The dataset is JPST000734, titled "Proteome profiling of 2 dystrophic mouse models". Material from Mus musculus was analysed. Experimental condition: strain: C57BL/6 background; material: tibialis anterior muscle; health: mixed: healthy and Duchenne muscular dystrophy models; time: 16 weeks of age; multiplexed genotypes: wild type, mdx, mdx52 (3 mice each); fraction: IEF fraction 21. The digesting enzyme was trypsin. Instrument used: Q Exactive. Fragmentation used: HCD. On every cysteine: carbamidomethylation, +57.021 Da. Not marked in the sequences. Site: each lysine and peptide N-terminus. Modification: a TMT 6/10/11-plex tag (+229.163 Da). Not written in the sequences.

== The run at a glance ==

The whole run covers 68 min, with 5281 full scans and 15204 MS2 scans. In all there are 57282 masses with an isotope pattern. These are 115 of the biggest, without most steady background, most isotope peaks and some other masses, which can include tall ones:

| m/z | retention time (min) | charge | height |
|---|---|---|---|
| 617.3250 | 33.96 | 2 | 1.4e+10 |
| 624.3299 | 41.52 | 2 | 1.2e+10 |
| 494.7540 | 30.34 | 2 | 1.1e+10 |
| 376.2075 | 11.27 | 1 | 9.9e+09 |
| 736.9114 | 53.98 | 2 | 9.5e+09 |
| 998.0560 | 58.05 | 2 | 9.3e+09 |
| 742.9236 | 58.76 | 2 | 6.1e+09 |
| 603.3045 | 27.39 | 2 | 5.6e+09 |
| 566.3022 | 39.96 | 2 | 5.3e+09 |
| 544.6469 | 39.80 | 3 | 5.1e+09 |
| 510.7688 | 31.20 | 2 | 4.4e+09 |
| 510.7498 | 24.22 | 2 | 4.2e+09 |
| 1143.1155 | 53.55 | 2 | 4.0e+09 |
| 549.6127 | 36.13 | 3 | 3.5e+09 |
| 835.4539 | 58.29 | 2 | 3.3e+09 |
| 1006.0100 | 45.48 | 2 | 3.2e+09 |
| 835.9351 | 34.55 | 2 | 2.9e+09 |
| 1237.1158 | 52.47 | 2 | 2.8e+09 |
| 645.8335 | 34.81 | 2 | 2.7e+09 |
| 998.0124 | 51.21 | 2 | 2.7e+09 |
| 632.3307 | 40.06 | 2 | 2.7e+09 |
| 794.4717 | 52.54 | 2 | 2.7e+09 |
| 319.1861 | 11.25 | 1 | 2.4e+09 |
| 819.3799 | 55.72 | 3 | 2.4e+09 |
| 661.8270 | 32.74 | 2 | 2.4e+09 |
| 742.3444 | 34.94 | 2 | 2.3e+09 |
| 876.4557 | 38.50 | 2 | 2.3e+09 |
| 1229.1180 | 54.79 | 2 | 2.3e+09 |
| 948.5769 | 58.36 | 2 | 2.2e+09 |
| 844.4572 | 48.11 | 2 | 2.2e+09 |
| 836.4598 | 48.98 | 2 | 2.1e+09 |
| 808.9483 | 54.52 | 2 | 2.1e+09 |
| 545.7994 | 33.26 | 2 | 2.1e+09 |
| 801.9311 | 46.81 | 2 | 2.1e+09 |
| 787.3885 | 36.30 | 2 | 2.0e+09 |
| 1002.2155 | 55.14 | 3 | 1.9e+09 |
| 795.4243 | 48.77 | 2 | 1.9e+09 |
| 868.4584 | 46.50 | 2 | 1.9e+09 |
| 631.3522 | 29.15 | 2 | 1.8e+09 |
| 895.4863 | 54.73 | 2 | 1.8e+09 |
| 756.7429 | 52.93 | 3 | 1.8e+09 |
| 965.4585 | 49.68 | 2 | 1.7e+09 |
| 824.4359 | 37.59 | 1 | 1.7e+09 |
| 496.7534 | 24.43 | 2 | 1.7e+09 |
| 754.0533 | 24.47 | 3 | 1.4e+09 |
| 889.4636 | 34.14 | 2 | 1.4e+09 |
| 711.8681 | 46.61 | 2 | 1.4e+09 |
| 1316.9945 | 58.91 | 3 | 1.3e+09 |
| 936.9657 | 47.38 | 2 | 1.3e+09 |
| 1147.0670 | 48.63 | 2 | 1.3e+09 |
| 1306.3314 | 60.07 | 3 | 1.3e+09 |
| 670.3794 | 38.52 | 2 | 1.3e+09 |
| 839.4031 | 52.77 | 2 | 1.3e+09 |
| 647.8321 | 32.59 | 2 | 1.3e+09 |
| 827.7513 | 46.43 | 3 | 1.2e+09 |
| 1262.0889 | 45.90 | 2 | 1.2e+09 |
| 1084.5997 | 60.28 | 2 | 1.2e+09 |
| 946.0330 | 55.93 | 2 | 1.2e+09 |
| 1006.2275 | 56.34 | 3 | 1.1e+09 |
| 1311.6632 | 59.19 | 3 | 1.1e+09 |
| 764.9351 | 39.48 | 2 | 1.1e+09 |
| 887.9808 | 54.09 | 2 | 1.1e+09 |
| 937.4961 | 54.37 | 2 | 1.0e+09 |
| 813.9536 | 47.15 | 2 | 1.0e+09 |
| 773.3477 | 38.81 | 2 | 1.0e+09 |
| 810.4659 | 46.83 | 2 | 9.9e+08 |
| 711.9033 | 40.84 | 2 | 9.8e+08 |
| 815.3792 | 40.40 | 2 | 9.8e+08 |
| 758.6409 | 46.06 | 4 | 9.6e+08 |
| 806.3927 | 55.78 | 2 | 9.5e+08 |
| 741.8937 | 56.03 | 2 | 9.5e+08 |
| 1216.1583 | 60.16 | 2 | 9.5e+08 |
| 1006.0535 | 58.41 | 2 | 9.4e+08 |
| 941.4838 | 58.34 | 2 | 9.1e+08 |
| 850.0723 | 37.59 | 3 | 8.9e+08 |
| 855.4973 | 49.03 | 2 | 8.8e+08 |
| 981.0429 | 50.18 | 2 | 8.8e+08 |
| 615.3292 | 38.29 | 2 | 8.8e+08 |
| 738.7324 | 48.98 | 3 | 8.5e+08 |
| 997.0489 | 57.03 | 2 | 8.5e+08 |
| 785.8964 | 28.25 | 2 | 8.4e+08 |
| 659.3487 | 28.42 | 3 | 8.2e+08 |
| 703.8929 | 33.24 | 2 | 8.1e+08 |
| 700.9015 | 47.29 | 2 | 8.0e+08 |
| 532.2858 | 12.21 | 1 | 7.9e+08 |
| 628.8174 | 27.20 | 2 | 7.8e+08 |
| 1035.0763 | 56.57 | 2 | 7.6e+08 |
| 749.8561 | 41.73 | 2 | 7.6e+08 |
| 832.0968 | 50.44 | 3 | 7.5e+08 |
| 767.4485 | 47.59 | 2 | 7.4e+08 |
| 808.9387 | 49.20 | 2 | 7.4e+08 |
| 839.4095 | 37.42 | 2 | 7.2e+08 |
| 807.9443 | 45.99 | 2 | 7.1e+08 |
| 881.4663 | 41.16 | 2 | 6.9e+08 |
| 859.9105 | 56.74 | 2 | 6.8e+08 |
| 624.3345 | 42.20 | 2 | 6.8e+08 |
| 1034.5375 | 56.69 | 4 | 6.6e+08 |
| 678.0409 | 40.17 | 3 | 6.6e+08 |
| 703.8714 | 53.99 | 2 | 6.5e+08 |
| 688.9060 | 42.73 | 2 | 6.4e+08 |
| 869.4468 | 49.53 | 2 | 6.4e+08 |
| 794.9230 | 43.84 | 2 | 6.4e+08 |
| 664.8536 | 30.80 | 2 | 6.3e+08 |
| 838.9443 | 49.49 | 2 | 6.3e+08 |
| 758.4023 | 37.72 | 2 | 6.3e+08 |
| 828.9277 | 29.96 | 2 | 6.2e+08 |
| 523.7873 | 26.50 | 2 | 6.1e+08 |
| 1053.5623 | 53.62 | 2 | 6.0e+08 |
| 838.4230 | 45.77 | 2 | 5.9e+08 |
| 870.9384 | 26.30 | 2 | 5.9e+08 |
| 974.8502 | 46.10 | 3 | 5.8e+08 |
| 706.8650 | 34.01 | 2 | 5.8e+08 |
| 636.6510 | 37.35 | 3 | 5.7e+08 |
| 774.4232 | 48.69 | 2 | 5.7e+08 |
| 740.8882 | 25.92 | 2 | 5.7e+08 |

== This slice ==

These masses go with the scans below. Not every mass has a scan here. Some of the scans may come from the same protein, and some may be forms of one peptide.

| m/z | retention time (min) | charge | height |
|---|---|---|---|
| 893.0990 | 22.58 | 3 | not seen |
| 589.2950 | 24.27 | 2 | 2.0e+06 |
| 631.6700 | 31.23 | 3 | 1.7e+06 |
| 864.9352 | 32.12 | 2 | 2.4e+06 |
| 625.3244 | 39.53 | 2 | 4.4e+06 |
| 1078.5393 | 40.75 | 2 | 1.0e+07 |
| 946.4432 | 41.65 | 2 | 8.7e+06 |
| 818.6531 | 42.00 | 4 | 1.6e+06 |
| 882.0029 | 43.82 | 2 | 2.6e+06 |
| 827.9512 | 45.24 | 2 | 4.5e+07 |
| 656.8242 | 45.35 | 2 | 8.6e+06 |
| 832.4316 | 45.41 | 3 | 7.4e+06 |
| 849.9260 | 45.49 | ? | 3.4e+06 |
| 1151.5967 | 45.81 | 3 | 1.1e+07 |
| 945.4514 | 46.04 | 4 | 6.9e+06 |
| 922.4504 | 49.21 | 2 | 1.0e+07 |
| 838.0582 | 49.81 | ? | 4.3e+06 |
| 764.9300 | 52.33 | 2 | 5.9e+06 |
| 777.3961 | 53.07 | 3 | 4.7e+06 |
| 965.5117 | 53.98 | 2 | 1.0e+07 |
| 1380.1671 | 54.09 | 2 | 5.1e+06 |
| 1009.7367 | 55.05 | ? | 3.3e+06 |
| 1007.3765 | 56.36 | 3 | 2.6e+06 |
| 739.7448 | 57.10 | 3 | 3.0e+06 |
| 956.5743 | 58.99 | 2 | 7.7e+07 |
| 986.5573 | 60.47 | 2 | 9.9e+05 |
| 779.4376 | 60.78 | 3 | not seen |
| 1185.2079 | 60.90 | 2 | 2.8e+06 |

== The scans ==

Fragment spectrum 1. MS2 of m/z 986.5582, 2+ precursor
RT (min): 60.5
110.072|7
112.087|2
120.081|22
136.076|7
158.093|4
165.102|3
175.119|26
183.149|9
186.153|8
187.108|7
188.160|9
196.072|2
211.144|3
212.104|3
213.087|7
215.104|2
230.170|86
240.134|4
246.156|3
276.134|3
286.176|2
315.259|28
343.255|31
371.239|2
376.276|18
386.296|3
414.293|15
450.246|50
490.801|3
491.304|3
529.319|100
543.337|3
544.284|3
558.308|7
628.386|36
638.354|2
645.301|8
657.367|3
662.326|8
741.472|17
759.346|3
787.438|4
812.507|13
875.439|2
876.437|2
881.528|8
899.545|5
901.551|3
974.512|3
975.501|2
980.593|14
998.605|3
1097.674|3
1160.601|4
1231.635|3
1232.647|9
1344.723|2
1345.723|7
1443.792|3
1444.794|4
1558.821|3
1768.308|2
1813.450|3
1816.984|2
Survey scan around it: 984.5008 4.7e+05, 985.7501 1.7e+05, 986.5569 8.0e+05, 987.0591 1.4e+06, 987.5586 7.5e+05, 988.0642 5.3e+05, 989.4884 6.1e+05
Likeliest peptide: LADVLASVVVNPDFQR
Conf.: confident
Protein: 2-oxoglutarate and iron-dependent oxygenase JMJD4 (Jmjd4, Q8BFT6)
Ion assignments: imm R-NH3 at 112.087; imm F at 120.081; y1-NH3 at 158.093; y1 at 175.119; internal-SV at 187.108; internal-NP at 212.104; internal-PD at 213.087; internal-DV at 215.104; cleaved tag at 230.170; internal-FQ at 276.134; internal-SVV at 286.176; a1 at 315.259; b1 at 343.255; a2 at 386.296; b2 at 414.293; y3 at 450.246; b3 at 529.319; b4 at 628.386; y5-NH3 at 645.301; y5 at 662.326; b5 at 741.472; y6-NH3 at 759.346; b6 at 812.507; y7 at 875.439; y7 M+1 at 876.437; b7-H2O at 881.528; b7 at 899.545; y8 at 974.512; b8-H2O at 980.593; b8 at 998.605; b9 at 1097.674; y10 at 1160.601; y11 at 1231.635; y12 at 1344.723; y13 at 1443.792; y13 M+1 at 1444.794; y14 at 1558.821

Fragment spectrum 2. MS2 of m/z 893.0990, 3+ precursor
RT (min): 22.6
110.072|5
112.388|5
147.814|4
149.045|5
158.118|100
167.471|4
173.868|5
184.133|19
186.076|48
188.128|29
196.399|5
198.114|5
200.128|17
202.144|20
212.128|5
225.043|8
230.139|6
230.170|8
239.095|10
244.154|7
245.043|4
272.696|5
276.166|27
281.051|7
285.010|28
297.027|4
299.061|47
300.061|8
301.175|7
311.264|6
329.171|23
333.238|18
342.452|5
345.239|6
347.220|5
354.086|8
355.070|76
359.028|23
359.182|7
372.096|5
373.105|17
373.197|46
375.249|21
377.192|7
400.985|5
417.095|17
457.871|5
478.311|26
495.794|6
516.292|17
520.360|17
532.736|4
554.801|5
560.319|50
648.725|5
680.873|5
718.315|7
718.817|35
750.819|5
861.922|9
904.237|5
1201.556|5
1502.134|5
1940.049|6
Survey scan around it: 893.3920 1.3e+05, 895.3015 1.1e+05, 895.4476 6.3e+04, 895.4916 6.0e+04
Likeliest peptide: unassigned

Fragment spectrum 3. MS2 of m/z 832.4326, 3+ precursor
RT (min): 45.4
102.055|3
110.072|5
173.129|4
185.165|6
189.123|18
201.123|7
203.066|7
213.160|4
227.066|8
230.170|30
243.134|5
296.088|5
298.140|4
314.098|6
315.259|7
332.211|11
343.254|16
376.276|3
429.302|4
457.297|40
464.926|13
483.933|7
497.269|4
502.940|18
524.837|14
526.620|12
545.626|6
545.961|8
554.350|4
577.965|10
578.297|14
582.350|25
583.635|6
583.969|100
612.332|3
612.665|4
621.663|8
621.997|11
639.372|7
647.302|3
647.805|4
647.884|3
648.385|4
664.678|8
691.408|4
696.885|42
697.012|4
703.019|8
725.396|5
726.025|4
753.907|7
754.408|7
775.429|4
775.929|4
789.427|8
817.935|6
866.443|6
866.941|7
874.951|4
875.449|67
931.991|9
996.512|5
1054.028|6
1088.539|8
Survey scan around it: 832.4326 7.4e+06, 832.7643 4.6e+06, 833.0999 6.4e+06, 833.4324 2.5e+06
Likeliest peptide: LNPHKDNDGGAGDLEDSLVA
Conf.: confident
Protein: Protein phosphatase 1B (Ppm1b, P36993)
Ion assignments: imm E at 102.055; imm H at 110.072; internal-SL-CO at 173.129; internal-LV-CO at 185.165; y2 at 189.123; internal-SL at 201.123; internal-DS at 203.066; internal-LV at 213.160; cleaved tag at 230.170; internal-LE at 243.134; a1 at 315.259; b1 at 343.254; a2 at 429.302; b2 at 457.297; b5(2+) at 524.837; b3 at 554.350; b6(2+) at 582.350; b7(2+) at 639.372; b4 at 691.408; b8(2+) at 696.885; b9(2+) at 725.396; b10(2+) at 753.907; b10(2+) M+1 at 754.408; b11(2+) at 789.427; b12(2+) at 817.935; b13-H2O(2+) at 866.443; b13-NH3(2+) at 866.941; b13(2+) at 875.449; b14(2+) at 931.991; b15(2+) at 996.512; b16(2+) at 1054.028; b17-H2O(2+) at 1088.539

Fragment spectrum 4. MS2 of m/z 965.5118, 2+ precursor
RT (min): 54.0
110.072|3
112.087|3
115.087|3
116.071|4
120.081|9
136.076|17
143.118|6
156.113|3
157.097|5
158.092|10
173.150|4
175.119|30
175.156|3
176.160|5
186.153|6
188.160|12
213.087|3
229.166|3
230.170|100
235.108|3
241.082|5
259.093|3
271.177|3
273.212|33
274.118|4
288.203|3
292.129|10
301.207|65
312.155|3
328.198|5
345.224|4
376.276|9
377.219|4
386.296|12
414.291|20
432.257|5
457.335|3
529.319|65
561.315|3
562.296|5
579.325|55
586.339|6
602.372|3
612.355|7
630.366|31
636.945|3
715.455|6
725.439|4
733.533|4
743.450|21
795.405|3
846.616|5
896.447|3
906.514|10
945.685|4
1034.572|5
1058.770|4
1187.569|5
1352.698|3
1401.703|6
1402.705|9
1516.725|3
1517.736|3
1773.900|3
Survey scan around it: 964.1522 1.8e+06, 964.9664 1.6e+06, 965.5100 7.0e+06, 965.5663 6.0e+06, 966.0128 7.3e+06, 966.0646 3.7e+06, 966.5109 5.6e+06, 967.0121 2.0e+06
Likeliest peptide: AIDTIYQTTDFSGIR
Conf.: confident
Protein: Disintegrin and metalloproteinase domain-containing protein 10 (Adam10, O35598)
Ion assignments: imm R-NH3 at 112.087; imm F at 120.081; imm Y at 136.076; y1-NH3 at 158.092; y1 at 175.119; cleaved tag at 230.170; internal-FS at 235.108; y2-NH3 at 271.177; a1 at 273.212; y2 at 288.203; internal-YQ at 292.129; b1 at 301.207; y3-NH3 at 328.198; y3 at 345.224; a2 at 386.296; b2 at 414.291; y4 at 432.257; b3 at 529.319; y5-H2O at 561.315; y5-NH3 at 562.296; y5 at 579.325; a4 at 602.372; b4-H2O at 612.355; b4 at 630.366; a5 at 715.455; b5-H2O at 725.439; b5 at 743.450; y7 at 795.405; y8 at 896.447; b6 at 906.514; b7 at 1034.572; y10 at 1187.569; y12 at 1401.703; y12 M+1 at 1402.705; y13 at 1516.725; y13 M+1 at 1517.736

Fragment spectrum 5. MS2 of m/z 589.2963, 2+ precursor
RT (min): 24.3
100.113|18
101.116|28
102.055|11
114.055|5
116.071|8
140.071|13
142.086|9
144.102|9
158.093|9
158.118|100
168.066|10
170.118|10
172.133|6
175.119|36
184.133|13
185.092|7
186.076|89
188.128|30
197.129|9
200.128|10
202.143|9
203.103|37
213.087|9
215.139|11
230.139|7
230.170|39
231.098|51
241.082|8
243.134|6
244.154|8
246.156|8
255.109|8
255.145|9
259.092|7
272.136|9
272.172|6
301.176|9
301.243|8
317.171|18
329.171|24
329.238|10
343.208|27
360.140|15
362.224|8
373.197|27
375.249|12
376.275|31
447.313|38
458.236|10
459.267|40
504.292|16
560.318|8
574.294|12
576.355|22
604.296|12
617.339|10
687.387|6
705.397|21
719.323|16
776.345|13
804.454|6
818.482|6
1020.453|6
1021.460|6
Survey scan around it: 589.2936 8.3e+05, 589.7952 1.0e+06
Likeliest peptide: VCDDGINR
Conf.: confident
Protein: Alpha- and gamma-adaptin-binding protein p34 (Aagab, Q8R2R3)
Ion assignments: y1-NH3 at 158.093; y1 at 175.119; y4(2+) at 230.139; cleaved tag at 230.170; y2-NH3 at 272.136; a1 at 301.243; b1 at 329.238; y4 at 459.267; y5 at 574.294; b3 at 604.296; b4 at 719.323; b5 at 776.345

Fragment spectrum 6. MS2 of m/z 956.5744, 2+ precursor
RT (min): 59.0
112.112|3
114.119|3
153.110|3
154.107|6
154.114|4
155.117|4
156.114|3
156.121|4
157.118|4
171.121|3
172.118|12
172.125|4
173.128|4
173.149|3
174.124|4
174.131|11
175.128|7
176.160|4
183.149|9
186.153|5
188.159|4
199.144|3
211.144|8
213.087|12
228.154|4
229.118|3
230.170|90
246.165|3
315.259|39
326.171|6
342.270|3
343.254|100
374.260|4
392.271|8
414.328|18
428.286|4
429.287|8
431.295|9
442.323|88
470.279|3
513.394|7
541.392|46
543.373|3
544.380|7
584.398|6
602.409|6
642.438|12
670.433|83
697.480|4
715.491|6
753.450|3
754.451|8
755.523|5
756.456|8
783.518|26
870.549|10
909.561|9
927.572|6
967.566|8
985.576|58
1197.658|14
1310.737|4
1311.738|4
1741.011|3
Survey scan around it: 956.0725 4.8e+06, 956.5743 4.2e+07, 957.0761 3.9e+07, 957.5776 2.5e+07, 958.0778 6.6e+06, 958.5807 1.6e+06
Likeliest peptide: LVVEISDPDLP(+15.99)LK
Conf.: likely
Protein: Myosin-binding protein C, fast-type (Mybpc2, Q5XKE0), if the peptide is right
Ion assignments: internal-VV at 199.144; internal-DP at 213.087; internal-VE at 229.118; cleaved tag at 230.170; a1 at 315.259; internal-PDL at 326.171; b1 at 343.254; a2 at 414.328; b2 at 442.323; a3 at 513.394; b3 at 541.392; y3-H2O at 584.398; y3 at 602.409; a4 at 642.438; b4 at 670.433; y4-H2O at 697.480; y4 at 715.491; a5 at 755.523; b5 at 783.518; b6 at 870.549; y6-H2O at 909.561; y6 at 927.572; b7-H2O at 967.566; b7 at 985.576; b9 at 1197.658; b10 at 1310.737; b10 M+1 at 1311.738

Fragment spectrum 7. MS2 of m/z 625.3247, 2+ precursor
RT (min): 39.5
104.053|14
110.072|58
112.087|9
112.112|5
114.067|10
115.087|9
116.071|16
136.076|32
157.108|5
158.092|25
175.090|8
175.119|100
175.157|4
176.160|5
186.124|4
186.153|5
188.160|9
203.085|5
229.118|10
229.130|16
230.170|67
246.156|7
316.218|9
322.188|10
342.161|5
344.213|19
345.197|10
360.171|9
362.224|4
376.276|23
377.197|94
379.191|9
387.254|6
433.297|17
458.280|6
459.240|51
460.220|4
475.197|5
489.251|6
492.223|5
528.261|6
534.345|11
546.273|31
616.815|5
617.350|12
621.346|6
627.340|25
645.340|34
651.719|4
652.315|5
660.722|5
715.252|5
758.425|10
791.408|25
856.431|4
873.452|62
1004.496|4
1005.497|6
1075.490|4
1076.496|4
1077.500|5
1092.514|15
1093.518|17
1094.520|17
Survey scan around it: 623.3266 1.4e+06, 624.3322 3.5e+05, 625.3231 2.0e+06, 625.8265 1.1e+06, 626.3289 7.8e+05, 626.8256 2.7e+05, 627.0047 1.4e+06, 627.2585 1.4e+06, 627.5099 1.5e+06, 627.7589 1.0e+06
Likeliest peptide: NDSVLDMAR
Conf.: confident
Protein: Dual E2 ubiquitin-conjugating enzyme/E3 ubiquitin-protein ligase BIRC6 (Birc6, O88738)
Ion assignments: imm M at 104.053; imm R-NH3 at 112.087; y1-H2O at 157.108; y1-NH3 at 158.092; internal-MA-CO at 175.090; y1 at 175.119; internal-MA at 203.085; internal-LD at 229.118; y2-NH3 at 229.130; cleaved tag at 230.170; y2 at 246.156; a1 at 316.218; b1 at 344.213; y3-NH3 at 360.171; y3 at 377.197; b2 at 459.240; y4-NH3 at 475.197; y4 at 492.223; b3-H2O at 528.261; b3 at 546.273; precursor-NH3(2+) at 616.815; a4 at 617.350; b4 at 645.340; b5 at 758.425; y7 at 791.408; b6-NH3 at 856.431; b6 at 873.452; b7 at 1004.496

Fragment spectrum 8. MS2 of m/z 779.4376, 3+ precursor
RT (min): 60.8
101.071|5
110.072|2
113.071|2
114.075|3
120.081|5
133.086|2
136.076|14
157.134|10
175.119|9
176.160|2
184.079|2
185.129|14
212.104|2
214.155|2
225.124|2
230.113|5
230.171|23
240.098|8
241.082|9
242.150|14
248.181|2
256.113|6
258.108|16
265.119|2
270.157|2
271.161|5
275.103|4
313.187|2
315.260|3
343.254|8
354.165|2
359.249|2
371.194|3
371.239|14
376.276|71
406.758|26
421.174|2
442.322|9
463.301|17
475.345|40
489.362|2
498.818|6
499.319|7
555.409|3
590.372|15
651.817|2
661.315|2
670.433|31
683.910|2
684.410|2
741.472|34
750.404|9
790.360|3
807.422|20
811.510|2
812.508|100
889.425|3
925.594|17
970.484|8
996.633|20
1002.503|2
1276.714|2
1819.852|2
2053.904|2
Likeliest peptide: LVLDAALALQEYGCDVK
Conf.: confident
Protein: Alpha-1,3/1,6-mannosyltransferase ALG2 (Alg2, Q9DBE8)
Ion assignments: imm Q at 101.071; imm Y at 136.076; internal-AL-CO at 157.134; internal-AL at 185.129; internal-LQ-CO at 214.155; internal-QE-CO at 230.113; cleaved tag at 230.171; internal-QE-H2O at 240.098; internal-LQ at 242.150; internal-QE at 258.108; internal-ALQ at 313.187; a1 at 315.260; b1 at 343.254; y1-NH3 at 359.249; internal-LQE at 371.194; y1 at 376.276; internal-QEY at 421.174; b2 at 442.322; y2 at 475.345; b3 at 555.409; y3 at 590.372; b4 at 670.433; b5 at 741.472; y4 at 750.404; y5 at 807.422; b6 at 812.508; b7 at 925.594; y6 at 970.484; b8 at 996.633

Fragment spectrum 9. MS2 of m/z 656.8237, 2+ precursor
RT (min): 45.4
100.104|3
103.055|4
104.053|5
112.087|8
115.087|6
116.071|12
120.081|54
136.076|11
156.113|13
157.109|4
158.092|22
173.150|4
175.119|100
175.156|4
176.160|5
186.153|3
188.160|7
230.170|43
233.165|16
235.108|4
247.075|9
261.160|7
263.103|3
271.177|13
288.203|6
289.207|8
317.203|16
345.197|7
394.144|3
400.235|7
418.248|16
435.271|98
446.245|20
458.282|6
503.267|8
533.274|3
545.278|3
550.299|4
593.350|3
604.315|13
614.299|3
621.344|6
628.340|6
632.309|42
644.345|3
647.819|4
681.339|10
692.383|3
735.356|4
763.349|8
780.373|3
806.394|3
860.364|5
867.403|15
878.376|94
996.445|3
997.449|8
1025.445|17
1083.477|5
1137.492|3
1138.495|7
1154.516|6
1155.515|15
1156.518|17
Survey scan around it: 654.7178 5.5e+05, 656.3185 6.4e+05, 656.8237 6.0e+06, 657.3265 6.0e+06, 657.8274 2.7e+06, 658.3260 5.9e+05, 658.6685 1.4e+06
Likeliest peptide: SEGEMDFLR
Conf.: confident
Protein: Eukaryotic translation initiation factor 3 subunit L (Eif3l, Q8QZY1)
Ion assignments: imm M at 104.053; imm R-NH3 at 112.087; imm F at 120.081; y1-H2O at 157.109; y1-NH3 at 158.092; y1 at 175.119; cleaved tag at 230.170; internal-FL-CO at 233.165; internal-DF-CO at 235.108; internal-MD at 247.075; internal-FL at 261.160; internal-DF at 263.103; y2-NH3 at 271.177; y2 at 288.203; a1 at 289.207; b1 at 317.203; internal-MDF at 394.144; a2 at 418.248; y3 at 435.271; b2 at 446.245; b3 at 503.267; y4-NH3 at 533.274; y4 at 550.299; a4 at 604.315; b4-H2O at 614.299; b4 at 632.309; precursor-H2O(2+) at 647.819; y5 at 681.339; a5 at 735.356; b5 at 763.349; b6-H2O at 860.364; y7 at 867.403; b6 at 878.376; y8 at 996.445; a7 at 997.449; b7 at 1025.445

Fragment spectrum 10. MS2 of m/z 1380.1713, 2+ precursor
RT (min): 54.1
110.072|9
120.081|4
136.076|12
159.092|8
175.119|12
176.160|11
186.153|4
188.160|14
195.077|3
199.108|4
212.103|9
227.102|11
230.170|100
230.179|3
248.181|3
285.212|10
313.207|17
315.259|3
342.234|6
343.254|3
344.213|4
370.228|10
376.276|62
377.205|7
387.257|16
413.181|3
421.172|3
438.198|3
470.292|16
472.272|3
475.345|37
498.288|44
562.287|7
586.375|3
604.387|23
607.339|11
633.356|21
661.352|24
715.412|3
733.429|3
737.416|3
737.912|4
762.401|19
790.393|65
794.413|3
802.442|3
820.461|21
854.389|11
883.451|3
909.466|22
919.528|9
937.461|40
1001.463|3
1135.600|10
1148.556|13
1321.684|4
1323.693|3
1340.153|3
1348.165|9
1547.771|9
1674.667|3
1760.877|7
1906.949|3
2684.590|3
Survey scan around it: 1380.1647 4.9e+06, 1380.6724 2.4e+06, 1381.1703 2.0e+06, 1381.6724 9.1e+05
Likeliest peptide: M(+15.99)GQYEFPNPEWSEVSEEVK
Conf.: confident
Protein: MAP kinase-activated protein kinase 2 (Mapkapk2, P49138)
Ion assignments: imm F at 120.081; imm Y at 136.076; imm W at 159.092; cleaved tag at 230.170; b2-CH4SO at 370.228; y1 at 376.276; b1 at 377.205; internal-PEW at 413.181; internal-QYE at 421.172; internal-PNPE at 438.198; y2 at 475.345; b3-CH4SO at 498.288; b3 at 562.287; y3-H2O at 586.375; y3 at 604.387; y9(2+) at 661.352; y4-H2O at 715.412; y4 at 733.429; b5-CH4SO at 790.393; y5-H2O at 802.442; y5 at 820.461; b5 at 854.389; y6 at 919.528; b6-CH4SO at 937.461; b6 at 1001.463; y8 at 1135.600; b8-CH4SO at 1148.556; y9 at 1321.684; precursor-CH4SO(2+) at 1348.165; y11 at 1547.771

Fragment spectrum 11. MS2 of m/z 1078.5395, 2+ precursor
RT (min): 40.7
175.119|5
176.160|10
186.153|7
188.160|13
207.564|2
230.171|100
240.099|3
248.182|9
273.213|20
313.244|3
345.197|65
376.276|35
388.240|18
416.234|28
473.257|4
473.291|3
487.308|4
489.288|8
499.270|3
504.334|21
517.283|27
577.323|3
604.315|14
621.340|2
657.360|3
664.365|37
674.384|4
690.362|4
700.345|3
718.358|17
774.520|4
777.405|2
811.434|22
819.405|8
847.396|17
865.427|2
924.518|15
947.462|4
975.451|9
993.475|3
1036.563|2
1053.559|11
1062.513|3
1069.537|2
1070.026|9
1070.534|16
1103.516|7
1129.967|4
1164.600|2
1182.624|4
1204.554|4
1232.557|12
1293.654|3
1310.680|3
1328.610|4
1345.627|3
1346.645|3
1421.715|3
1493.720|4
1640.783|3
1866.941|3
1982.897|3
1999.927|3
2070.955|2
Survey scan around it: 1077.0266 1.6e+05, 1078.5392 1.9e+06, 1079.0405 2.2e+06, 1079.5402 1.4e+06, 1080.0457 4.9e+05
Likeliest peptide: DATSNEQQELFCQK
Conf.: confident
Protein: Serine/threonine-protein phosphatase 2A 56 kDa regulatory subunit alpha isoform (Ppp2r5a, Q6PD03)
Ion assignments: cleaved tag at 230.171; b1 at 345.197; y1 at 376.276; a2 at 388.240; b2 at 416.234; y2-NH3 at 487.308; a3 at 489.288; b3-H2O at 499.270; y2 at 504.334; b3 at 517.283; b4 at 604.315; y3 at 664.365; a5 at 690.362; b5-H2O at 700.345; b5 at 718.358; y4 at 811.434; a6 at 819.405; b6 at 847.396; y5 at 924.518; a7 at 947.462; b7 at 975.451; y6 at 1053.559; precursor-H2O(2+) at 1069.537; precursor-NH3(2+) at 1070.026; precursor-NH3(2+) M+1 at 1070.534; b8 at 1103.516; y7-NH3 at 1164.600; b9 at 1232.557; b10-NH3 at 1328.610

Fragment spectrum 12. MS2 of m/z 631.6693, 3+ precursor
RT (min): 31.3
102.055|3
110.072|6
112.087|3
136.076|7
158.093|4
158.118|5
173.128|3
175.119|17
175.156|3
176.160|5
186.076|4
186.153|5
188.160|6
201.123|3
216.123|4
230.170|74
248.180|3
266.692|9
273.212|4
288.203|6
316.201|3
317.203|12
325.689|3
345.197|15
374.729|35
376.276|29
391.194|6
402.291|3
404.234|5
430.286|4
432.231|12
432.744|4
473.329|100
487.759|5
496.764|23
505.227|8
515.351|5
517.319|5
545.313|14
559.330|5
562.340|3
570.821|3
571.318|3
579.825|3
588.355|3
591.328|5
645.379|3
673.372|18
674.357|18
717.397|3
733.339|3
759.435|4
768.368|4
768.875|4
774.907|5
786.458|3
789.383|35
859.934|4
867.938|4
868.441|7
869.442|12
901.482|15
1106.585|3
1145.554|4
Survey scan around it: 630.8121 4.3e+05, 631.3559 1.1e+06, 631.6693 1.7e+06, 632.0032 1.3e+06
Likeliest peptide: DSIQLDEDSERK
Conf.: confident
Protein: Cullin-associated NEDD8-dissociated protein 2 (Cand2, Q6ZQ73)
Ion assignments: imm E at 102.055; imm R-NH3 at 112.087; cleaved tag at 230.170; y2(2+) at 266.692; a1 at 317.203; b1 at 345.197; y4(2+) at 374.729; y1 at 376.276; a2 at 404.234; b2 at 432.231; y6-H2O(2+) at 487.759; y6(2+) at 496.764; y2-NH3 at 515.351; a3 at 517.319; b3 at 545.313; a4 at 645.379; b4 at 673.372; y11(2+) at 774.907; b5 at 786.458; b6 at 901.482; b8 at 1145.554

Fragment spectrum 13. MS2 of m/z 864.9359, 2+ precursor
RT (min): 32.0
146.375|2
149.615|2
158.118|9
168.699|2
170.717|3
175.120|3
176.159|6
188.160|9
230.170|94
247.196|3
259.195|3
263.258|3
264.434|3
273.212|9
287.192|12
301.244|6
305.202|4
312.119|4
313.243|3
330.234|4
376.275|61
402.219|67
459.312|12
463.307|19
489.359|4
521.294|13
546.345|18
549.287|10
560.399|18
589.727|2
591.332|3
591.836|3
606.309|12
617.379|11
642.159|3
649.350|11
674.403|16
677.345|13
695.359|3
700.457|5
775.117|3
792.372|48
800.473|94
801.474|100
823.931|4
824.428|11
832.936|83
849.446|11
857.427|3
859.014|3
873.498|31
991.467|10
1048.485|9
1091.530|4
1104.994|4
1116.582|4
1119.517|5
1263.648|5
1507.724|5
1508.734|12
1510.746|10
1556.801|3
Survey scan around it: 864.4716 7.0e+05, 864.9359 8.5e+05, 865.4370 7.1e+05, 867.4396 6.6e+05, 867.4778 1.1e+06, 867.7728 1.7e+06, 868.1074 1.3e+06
Likeliest peptide: GDFGADAQGAM(+15.99)SK
Conf.: confident
Protein: Myoglobin (Mb, P04247)
Ion assignments: cleaved tag at 230.170; a1 at 259.195; b1 at 287.192; y1 at 376.275; b2 at 402.219; y2 at 463.307; a3 at 521.294; y3-CH4SO at 546.345; b3 at 549.287; b4 at 606.309; y4-CH4SO at 617.379; a5 at 649.350; y5-CH4SO at 674.403; b5 at 677.345; b6 at 792.372; precursor-CH4SO(2+) at 832.936; y7-CH4SO at 873.498; b8 at 991.467; b9 at 1048.485; a10 at 1091.530; y10-CH4SO at 1116.582; b10 at 1119.517; y11-CH4SO at 1263.648

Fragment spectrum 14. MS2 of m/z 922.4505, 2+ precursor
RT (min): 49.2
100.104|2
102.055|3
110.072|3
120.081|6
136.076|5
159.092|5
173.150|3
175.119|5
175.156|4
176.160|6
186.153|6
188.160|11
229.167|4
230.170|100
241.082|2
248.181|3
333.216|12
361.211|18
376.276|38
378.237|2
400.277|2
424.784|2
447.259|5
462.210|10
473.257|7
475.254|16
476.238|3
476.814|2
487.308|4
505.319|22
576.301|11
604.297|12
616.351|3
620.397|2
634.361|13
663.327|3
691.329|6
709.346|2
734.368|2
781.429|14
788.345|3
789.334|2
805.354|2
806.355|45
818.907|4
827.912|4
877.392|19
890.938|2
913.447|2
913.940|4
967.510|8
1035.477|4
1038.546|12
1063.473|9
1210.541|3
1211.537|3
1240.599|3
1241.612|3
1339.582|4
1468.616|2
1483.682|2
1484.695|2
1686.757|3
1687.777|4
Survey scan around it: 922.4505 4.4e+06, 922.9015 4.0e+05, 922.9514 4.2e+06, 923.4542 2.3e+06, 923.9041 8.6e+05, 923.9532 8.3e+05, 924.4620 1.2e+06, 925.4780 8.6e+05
Likeliest peptide: MNESDAWFEEK
Conf.: confident
Protein: Sorting nexin-2 (Snx2, Q9CWK8)
Ion assignments: imm E at 102.055; imm F at 120.081; imm W at 159.092; cleaved tag at 230.170; a1 at 333.216; b1 at 361.211; y1 at 376.276; a2 at 447.259; b2 at 475.254; y2-H2O at 487.308; y2 at 505.319; a3 at 576.301; b3 at 604.297; y3-H2O at 616.351; y3 at 634.361; b4 at 691.329; y4 at 781.429; b5-H2O at 788.345; b5-NH3 at 789.334; b5 at 806.355; b6 at 877.392; precursor-H2O(2+) at 913.447; precursor-NH3(2+) at 913.940; y5 at 967.510; a7 at 1035.477; y6 at 1038.546; b7 at 1063.473; b8 at 1210.541; b8 M+1 at 1211.537; y8 at 1240.599; y8 M+1 at 1241.612; b9 at 1339.582; b10 at 1468.616; y10 at 1483.682; y10 M+1 at 1484.695

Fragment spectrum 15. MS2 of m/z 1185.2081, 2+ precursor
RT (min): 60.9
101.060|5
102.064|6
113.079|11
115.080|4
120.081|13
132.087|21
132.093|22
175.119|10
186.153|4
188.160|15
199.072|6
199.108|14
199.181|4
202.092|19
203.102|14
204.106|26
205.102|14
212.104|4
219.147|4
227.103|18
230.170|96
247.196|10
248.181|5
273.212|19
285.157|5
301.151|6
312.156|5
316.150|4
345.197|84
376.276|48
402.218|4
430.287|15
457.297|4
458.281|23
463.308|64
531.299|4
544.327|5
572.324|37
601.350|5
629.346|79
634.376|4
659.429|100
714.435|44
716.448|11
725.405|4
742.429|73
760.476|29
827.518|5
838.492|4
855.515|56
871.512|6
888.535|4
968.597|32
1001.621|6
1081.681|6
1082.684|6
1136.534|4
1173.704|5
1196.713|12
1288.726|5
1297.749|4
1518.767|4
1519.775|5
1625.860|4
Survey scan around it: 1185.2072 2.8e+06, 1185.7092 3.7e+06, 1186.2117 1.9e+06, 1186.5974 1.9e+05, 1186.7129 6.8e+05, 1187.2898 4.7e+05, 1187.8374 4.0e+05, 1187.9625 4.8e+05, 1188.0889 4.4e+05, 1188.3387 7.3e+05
Likeliest peptide: DLNGILLLDTALQTPVSK
Conf.: confident
Protein: Dual E2 ubiquitin-conjugating enzyme/E3 ubiquitin-protein ligase BIRC6 (Birc6, O88738)
Ion assignments: internal-TP at 199.108; cleaved tag at 230.170; internal-LNG at 285.157; b1 at 345.197; y1 at 376.276; a2 at 430.287; b2 at 458.281; y2 at 463.308; a3 at 544.327; b3 at 572.324; a4 at 601.350; b4 at 629.346; y4 at 659.429; a5 at 714.435; b5-NH3 at 725.405; b5 at 742.429; y5 at 760.476; a6 at 827.518; b6-NH3 at 838.492; b6 at 855.515; y6-NH3 at 871.512; y6 at 888.535; b7 at 968.597; y7 at 1001.621; b8 at 1081.681; b8 M+1 at 1082.684; y9 at 1173.704; b9 at 1196.713; y10 at 1288.726; b10 at 1297.749

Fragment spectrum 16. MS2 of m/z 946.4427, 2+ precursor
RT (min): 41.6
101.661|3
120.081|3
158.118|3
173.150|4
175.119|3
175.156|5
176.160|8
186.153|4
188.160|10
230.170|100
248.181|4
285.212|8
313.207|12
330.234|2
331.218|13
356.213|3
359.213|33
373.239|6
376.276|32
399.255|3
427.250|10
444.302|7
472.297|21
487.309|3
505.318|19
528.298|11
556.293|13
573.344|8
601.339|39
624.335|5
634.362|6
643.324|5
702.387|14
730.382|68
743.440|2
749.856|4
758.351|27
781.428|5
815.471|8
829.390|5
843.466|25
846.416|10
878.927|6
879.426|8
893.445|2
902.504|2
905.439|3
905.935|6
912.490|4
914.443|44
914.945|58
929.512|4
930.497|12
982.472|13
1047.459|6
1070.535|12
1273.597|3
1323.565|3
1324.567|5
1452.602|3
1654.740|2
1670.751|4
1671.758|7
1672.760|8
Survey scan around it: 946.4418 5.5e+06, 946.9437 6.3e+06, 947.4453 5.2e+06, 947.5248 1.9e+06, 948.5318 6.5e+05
Against scan 14, the neutral mass is about 47.98 Da heavier. Recurring here: that scan's y1, y2, y3 and y4.
Likeliest peptide: M(+15.99)NESDAW(+31.99)FEEK
Conf.: likely
Protein: Sorting nexin-2 (Snx2, Q9CWK8), if the peptide is right
Ion assignments: imm F at 120.081; cleaved tag at 230.170; y1 at 376.276; b2-CH4SO at 427.250; y2-H2O at 487.309; y2 at 505.318; b3-CH4SO at 556.293; y3 at 634.362; b4-CH4SO at 643.324; b5-CH4SO at 758.351; y4 at 781.428; b6-CH4SO at 829.390; precursor-CH4SO(2+) at 914.443; precursor-CH4SO(2+) M+1 at 914.945; y5-NH3 at 982.472; b7-CH4SO at 1047.459; y6 at 1070.535; b9-CH4SO at 1323.565; b9-CH4SO M+1 at 1324.567; b10-CH4SO at 1452.602

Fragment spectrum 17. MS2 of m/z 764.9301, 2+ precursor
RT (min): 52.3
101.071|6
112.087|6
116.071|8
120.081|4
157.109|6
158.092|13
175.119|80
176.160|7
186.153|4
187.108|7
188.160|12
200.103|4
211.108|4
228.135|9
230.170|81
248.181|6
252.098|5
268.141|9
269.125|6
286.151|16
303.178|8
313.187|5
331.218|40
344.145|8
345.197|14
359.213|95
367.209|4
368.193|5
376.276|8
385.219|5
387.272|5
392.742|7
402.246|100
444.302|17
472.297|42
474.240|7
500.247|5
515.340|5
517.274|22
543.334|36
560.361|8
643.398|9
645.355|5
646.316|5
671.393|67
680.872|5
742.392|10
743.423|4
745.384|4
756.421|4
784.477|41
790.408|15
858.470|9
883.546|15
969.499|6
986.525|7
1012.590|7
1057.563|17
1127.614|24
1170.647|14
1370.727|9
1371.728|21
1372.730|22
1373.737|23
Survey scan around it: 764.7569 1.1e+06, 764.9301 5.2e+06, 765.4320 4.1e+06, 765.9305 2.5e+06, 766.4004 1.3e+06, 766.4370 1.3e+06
Likeliest peptide: EIAQLVEDVQR
Conf.: confident
Protein: Homeobox protein cut-like 1 (Cux1, P53564)
Ion assignments: imm Q at 101.071; imm R-NH3 at 112.087; y1-H2O at 157.109; y1-NH3 at 158.092; y1 at 175.119; internal-AQ at 200.103; internal-VQ at 228.135; cleaved tag at 230.170; y2-NH3 at 286.151; y2 at 303.178; internal-IAQ at 313.187; a1 at 331.218; internal-VED at 344.145; b1 at 359.213; y3-NH3 at 385.219; y3 at 402.246; a2 at 444.302; b2 at 472.297; y4-NH3 at 500.247; a3 at 515.340; y4 at 517.274; b3 at 543.334; a4 at 643.398; y5 at 646.316; b4 at 671.393; y6 at 745.384; precursor-NH3(2+) at 756.421; b5 at 784.477; y7 at 858.470; b6 at 883.546; y8-NH3 at 969.499; y8 at 986.525; b7 at 1012.590; y9 at 1057.563; b8 at 1127.614; y10 at 1170.647

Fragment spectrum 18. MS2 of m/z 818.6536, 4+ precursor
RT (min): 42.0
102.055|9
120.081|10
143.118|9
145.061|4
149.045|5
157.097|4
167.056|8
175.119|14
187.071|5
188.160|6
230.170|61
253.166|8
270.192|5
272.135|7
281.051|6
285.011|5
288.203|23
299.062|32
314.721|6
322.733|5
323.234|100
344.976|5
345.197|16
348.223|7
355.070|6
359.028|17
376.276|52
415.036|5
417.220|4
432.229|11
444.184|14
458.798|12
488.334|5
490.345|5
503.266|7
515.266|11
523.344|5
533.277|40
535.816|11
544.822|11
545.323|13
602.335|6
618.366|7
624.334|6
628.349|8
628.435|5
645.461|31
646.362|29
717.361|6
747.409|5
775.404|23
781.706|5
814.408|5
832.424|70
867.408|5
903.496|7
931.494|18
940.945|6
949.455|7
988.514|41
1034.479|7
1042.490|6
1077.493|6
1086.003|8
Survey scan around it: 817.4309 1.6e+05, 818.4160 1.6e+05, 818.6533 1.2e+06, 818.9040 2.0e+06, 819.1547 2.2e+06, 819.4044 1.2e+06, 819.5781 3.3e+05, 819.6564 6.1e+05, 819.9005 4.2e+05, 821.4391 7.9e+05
Likeliest peptide: DSTIEGVGISGEFCENSGDGDRDIRK
Conf.: confident
Protein: Complement component C8 alpha chain (C8a, Q8K182)
Ion assignments: imm E at 102.055; imm F at 120.081; internal-SG at 145.061; internal-GV at 157.097; internal-EG at 187.071; cleaved tag at 230.170; internal-IR at 270.192; internal-DR at 272.135; y3-NH3(2+) at 314.721; y3(2+) at 323.234; b1 at 345.197; y1 at 376.276; b2 at 432.229; internal-DGDR at 444.184; y5(2+) at 458.798; b3-H2O at 515.266; b3 at 533.277; y7-H2O(2+) at 535.816; y7(2+) at 544.822; y7(2+) M+1 at 545.323; y8(2+) at 602.335; a4 at 618.366; b4-H2O at 628.349; y3-NH3 at 628.435; y3 at 645.461; b4 at 646.362; a5 at 747.409; b5 at 775.404; b6 at 832.424; y13-NH3(2+) at 867.408; a7 at 903.496; b7 at 931.494; y14-NH3(2+) at 940.945; y14(2+) at 949.455; b8 at 988.514; y16(2+) at 1042.490; y17-NH3(2+) at 1077.493; y17(2+) at 1086.003

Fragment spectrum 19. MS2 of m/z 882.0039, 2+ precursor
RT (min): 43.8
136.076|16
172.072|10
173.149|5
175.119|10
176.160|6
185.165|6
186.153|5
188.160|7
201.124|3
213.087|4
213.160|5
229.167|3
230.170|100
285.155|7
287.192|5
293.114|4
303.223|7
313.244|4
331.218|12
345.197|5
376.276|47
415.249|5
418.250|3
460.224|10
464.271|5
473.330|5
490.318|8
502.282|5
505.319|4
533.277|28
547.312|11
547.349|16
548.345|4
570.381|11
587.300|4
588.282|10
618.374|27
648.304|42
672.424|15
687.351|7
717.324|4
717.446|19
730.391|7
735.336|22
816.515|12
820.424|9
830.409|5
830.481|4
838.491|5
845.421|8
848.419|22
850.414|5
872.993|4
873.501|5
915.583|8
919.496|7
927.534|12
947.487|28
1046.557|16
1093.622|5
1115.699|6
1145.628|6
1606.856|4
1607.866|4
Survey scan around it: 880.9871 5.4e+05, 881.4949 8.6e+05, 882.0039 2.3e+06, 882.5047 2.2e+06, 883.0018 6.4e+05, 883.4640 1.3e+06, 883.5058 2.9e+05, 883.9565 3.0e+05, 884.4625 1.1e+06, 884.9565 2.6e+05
Likeliest peptide: TSDN(+0.98)SIVVVAGNK
Conf.: confident
Protein: Myosin-binding protein C, fast-type (Mybpc2, Q5XKE0)
Ion assignments: internal-GN at 172.072; internal-IV-CO at 185.165; internal-SI at 201.124; internal-IV at 213.160; cleaved tag at 230.170; a1 at 303.223; b1 at 331.218; y1 at 376.276; b2 at 418.250; y2 at 490.318; b3 at 533.277; y4 at 618.374; b4 at 648.304; b5-H2O at 717.324; y5 at 717.446; b5 at 735.336; y6 at 816.515; a6 at 820.424; b6-H2O at 830.409; b6 at 848.419; precursor-H2O(2+) at 872.993; precursor-H2O(2+) M+1 at 873.501; y7 at 915.583; a7 at 919.496; b7 at 947.487; b8 at 1046.557; y9 at 1115.699; b9 at 1145.628

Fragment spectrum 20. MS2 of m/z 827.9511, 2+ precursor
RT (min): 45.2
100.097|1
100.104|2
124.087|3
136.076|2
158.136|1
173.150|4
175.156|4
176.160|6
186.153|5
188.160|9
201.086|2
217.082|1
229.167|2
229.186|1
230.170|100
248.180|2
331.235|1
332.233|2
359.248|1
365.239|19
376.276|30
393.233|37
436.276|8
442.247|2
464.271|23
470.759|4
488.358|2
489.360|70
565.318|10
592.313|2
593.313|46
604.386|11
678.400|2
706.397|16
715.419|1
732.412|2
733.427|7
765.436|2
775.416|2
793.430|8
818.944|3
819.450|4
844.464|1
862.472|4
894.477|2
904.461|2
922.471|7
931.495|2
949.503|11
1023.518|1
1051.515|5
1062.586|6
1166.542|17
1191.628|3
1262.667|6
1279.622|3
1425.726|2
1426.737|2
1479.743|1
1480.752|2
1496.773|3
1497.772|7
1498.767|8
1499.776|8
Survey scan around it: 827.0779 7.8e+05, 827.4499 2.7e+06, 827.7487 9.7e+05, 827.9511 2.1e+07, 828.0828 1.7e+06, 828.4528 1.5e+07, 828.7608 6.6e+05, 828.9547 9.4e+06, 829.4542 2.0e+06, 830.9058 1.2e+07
Likeliest peptide: YAELSEEDLK
Conf.: confident
Protein: NAD kinase 2, mitochondrial (Nadk2, Q8C5H8)
Ion assignments: imm Y at 136.076; internal-AE at 201.086; internal-SE at 217.082; cleaved tag at 230.170; y1-NH3 at 359.248; a1 at 365.239; y1 at 376.276; b1 at 393.233; a2 at 436.276; b2 at 464.271; y2 at 489.360; a3 at 565.318; b3 at 593.313; y3 at 604.386; a4 at 678.400; b4 at 706.397; y4-H2O at 715.419; y4 at 733.427; a5 at 765.436; b5-H2O at 775.416; b5 at 793.430; precursor-H2O(2+) at 818.944; precursor-H2O(2+) M+1 at 819.450; y5-H2O at 844.464; y5 at 862.472; a6 at 894.477; b6-H2O at 904.461; b6 at 922.471; y6-H2O at 931.495; y6 at 949.503; a7 at 1023.518; b7 at 1051.515; y7 at 1062.586; b8 at 1166.542; y8 at 1191.628; y9 at 1262.667; b9 at 1279.622

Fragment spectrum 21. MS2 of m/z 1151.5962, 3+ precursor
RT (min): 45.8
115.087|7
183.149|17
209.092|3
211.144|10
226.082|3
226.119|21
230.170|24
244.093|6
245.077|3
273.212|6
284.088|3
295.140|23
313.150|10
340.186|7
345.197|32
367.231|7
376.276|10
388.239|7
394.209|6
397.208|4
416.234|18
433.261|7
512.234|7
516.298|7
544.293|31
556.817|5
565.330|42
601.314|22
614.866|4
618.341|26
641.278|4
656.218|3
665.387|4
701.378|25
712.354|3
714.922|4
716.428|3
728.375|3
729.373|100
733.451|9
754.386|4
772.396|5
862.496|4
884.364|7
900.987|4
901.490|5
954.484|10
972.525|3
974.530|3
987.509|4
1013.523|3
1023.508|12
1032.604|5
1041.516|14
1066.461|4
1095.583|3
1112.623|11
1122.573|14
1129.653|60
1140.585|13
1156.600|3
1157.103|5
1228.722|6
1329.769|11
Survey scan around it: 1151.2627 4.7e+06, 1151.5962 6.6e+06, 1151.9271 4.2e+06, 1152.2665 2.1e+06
Likeliest peptide: DAQGQPQSVPIEGDENEVTVPGLESNRK at M+1
Conf.: confident
Protein: Tenascin XB (Tnxb, A0A5F8MPH8)
Ion assignments: internal-PI-CO at 183.149; internal-PI at 211.144; internal-EN-H2O at 226.082; internal-QP at 226.119; cleaved tag at 230.170; internal-EN at 244.093; internal-DE at 245.077; internal-PQS-H2O at 295.140; internal-PQS at 313.150; internal-PIE at 340.186; b1 at 345.197; y4(2+) at 367.231; y1 at 376.276; a2 at 388.239; internal-PIEG at 397.208; b2 at 416.234; internal-PIEGD at 512.234; a3 at 516.298; b3 at 544.293; y8-NH3(2+) at 556.817; y8(2+) at 565.330; b4 at 601.314; y9(2+) at 614.866; internal-PIEGDE at 641.278; y10(2+) at 665.387; a5 at 701.378; y11(2+) at 714.922; y4-NH3 at 716.428; b5 at 729.373; y4 at 733.451; y5 at 862.496; y14(2+) at 900.987; y14(2+) M+1 at 901.490; b7 at 954.484; a8 at 1013.523; b8-H2O at 1023.508; y7 at 1032.604; b8 at 1041.516; y8-NH3 at 1112.623; b9-H2O at 1122.573; y8 at 1129.653; b9 at 1140.585; y19(2+) at 1156.600; y19(2+) M+1 at 1157.103; y9 at 1228.722; y10 at 1329.769

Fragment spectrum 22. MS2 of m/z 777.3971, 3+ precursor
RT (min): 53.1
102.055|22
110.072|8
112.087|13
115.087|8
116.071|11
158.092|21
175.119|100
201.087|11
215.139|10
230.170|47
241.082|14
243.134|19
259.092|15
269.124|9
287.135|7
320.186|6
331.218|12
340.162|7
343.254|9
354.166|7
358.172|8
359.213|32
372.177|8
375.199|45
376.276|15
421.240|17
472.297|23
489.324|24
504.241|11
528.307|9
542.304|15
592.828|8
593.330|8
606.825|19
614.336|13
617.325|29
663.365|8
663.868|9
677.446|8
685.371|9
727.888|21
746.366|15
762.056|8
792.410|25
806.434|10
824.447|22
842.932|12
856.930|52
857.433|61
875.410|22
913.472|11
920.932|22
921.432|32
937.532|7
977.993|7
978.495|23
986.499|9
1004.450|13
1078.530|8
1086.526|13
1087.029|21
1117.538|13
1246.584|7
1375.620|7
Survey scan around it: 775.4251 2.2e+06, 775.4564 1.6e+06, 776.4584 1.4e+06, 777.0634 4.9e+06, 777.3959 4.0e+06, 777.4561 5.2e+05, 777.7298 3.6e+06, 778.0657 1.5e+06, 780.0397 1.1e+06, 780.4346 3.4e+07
Likeliest peptide: ENQAR(+14.02)IEELEEELEAER
Conf.: likely
Runners-up: E(+14.02)NQARIEELEEELEAER (unlikely); ENQARIE(+14.02)ELEEELEAER (unlikely)
Same sequence; the site is what is uncertain.
Protein: Myosin-6 (Myh6, Q02566)
Ion assignments (first sequence): imm E at 102.055; imm R-NH3 at 112.087; y1-NH3 at 158.092; y1 at 175.119; internal-EA at 201.087; internal-IE-CO at 215.139; cleaved tag at 230.170; internal-EE-H2O at 241.082; internal-IE at 243.134; internal-EE at 259.092; y2-NH3 at 287.135; a1 at 331.218; internal-IEE-H2O at 354.166; y3-NH3 at 358.172; b1 at 359.213; internal-IEE at 372.177; y3 at 375.199; y4 at 504.241; y5 at 617.325; b9(2+) at 663.868; y6 at 746.366; b12(2+) at 857.433; y7 at 875.410; b6-H2O at 937.532; b14(2+) at 978.495; y8 at 1004.450; b16(2+) at 1078.530; y9 at 1117.538; y10 at 1246.584; y11 at 1375.620

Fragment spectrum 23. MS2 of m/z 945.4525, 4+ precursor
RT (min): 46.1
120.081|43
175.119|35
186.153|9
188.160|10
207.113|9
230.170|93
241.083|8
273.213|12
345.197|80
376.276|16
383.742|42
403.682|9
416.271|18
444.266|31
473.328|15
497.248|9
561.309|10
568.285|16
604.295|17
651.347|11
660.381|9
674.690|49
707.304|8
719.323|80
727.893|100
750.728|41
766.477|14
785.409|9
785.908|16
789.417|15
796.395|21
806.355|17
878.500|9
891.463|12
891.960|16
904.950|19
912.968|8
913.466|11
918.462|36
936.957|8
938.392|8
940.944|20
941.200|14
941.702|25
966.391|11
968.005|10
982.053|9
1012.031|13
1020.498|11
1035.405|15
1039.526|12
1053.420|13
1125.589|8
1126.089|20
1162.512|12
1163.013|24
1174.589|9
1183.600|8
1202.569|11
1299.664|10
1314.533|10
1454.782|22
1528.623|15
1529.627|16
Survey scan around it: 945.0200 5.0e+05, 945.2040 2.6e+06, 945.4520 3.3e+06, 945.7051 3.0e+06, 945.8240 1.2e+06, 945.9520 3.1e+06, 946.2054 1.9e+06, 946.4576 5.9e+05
Likeliest peptide: DVCDSCSFNVDVEAPRQDSSGQSLESFKR at M+1
Conf.: likely
Runners-up: DVCDSCSFNVDVEAPRQ(+0.98)DSSGQSLESFKR (unlikely)
The extra dalton could be deamidation or an isotope peak.
Protein: Myosin-binding protein C, fast-type (Mybpc2, Q5XKE0)
Ion assignments (first sequence): imm F at 120.081; y1 at 175.119; cleaved tag at 230.170; b1 at 345.197; y4(2+) at 383.742; a2 at 416.271; b2 at 444.266; internal-PRQD at 497.248; b3 at 604.295; y16(3+) at 674.690; b4 at 719.323; y11(2+) at 727.893; y18(3+) at 750.728; y4 at 766.477; y12(2+) at 785.409; y12(2+) M+1 at 785.908; b5 at 806.355; y5-NH3 at 878.500; a6 at 938.392; precursor-NH3(4+) at 940.944; precursor-NH3(4+) M+1 at 941.200; b6 at 966.391; y25(3+) at 1020.498; b7-H2O at 1035.405; b7 at 1053.420; y18(2+) at 1125.589; y18(2+) M+1 at 1126.089; b18(2+) at 1162.512; b18(2+) M+1 at 1163.013; y19-NH3(2+) at 1174.589; b9 at 1314.533; y11 at 1454.782; b11 at 1528.623; b11 M+1 at 1529.627

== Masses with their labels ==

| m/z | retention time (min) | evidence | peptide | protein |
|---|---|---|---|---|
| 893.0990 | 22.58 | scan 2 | unlabelled | - |
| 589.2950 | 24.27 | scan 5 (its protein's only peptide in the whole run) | VCDDGINR | Aagab (rests on one peptide) |
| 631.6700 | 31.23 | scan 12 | DSIQLDEDSERK | Cand2 |
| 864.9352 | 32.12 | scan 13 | GDFGADAQGAM(+15.99)SK | Mb |
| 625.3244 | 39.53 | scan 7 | NDSVLDMAR | Birc6 |
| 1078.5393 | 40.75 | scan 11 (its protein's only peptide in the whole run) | DATSNEQQELFCQK | Ppp2r5a (rests on one peptide) |
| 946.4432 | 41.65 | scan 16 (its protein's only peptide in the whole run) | M(+15.99)NESDAW(+31.99)FEEK (uncertain) | Snx2, if the peptide is right (rests on one peptide) |
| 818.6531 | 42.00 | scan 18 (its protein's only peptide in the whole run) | DSTIEGVGISGEFCENSGDGDRDIRK | C8a (rests on one peptide) |
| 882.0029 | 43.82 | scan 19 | TSDN(+0.98)SIVVVAGNK | Mybpc2 |
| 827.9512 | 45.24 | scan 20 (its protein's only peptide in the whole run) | YAELSEEDLK | Nadk2 (rests on one peptide) |
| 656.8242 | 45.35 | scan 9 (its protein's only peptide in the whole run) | SEGEMDFLR | Eif3l (rests on one peptide) |
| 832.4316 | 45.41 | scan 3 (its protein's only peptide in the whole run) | LNPHKDNDGGAGDLEDSLVA | Ppm1b (rests on one peptide) |
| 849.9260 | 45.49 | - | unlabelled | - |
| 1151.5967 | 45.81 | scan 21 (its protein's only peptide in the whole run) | DAQGQPQSVPIEGDENEVTVPGLESNRK at M+1 | Tnxb (rests on one peptide) |
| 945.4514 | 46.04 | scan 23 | DVCDSCSFNVDVEAPRQDSSGQSLESFKR at M+1 (uncertain) | Mybpc2 |
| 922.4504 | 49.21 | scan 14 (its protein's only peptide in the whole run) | MNESDAWFEEK | Snx2 (rests on one peptide) |
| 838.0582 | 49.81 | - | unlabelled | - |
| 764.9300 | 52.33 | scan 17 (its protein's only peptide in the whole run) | EIAQLVEDVQR | Cux1 (rests on one peptide) |
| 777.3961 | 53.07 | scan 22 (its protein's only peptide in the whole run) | ENQAR(+14.02)IEELEEELEAER (site uncertain) | Myh6 (rests on one peptide) |
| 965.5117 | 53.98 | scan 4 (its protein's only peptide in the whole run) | AIDTIYQTTDFSGIR | Adam10 (rests on one peptide) |
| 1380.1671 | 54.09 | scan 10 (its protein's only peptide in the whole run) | M(+15.99)GQYEFPNPEWSEVSEEVK | Mapkapk2 (rests on one peptide) |
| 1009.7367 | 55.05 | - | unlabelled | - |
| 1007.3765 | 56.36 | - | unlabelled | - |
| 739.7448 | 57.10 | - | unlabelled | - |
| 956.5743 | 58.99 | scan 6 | LVVEISDPDLP(+15.99)LK (uncertain) | Mybpc2, if the peptide is right |
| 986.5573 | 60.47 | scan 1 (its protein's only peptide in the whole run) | LADVLASVVVNPDFQR | Jmjd4 (rests on one peptide) |
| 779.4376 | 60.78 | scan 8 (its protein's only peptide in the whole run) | LVLDAALALQEYGCDVK | Alg2 (rests on one peptide) |
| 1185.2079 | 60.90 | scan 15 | DLNGILLLDTALQTPVSK | Birc6 |

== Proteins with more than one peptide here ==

- Scans 7 and 15: 2 peptides of Dual E2 ubiquitin-conjugating enzyme/E3 ubiquitin-protein ligase BIRC6 (Birc6, O88738). These scans cover residues 142-159 and 4403-4411 of its 4882 residues.
- Scans 19 and 23: 2 peptides of Myosin-binding protein C, fast-type (Mybpc2, Q5XKE0). These scans cover residues 138-166 and 544-556 of its 1136 residues. Scan 6 may belong here too.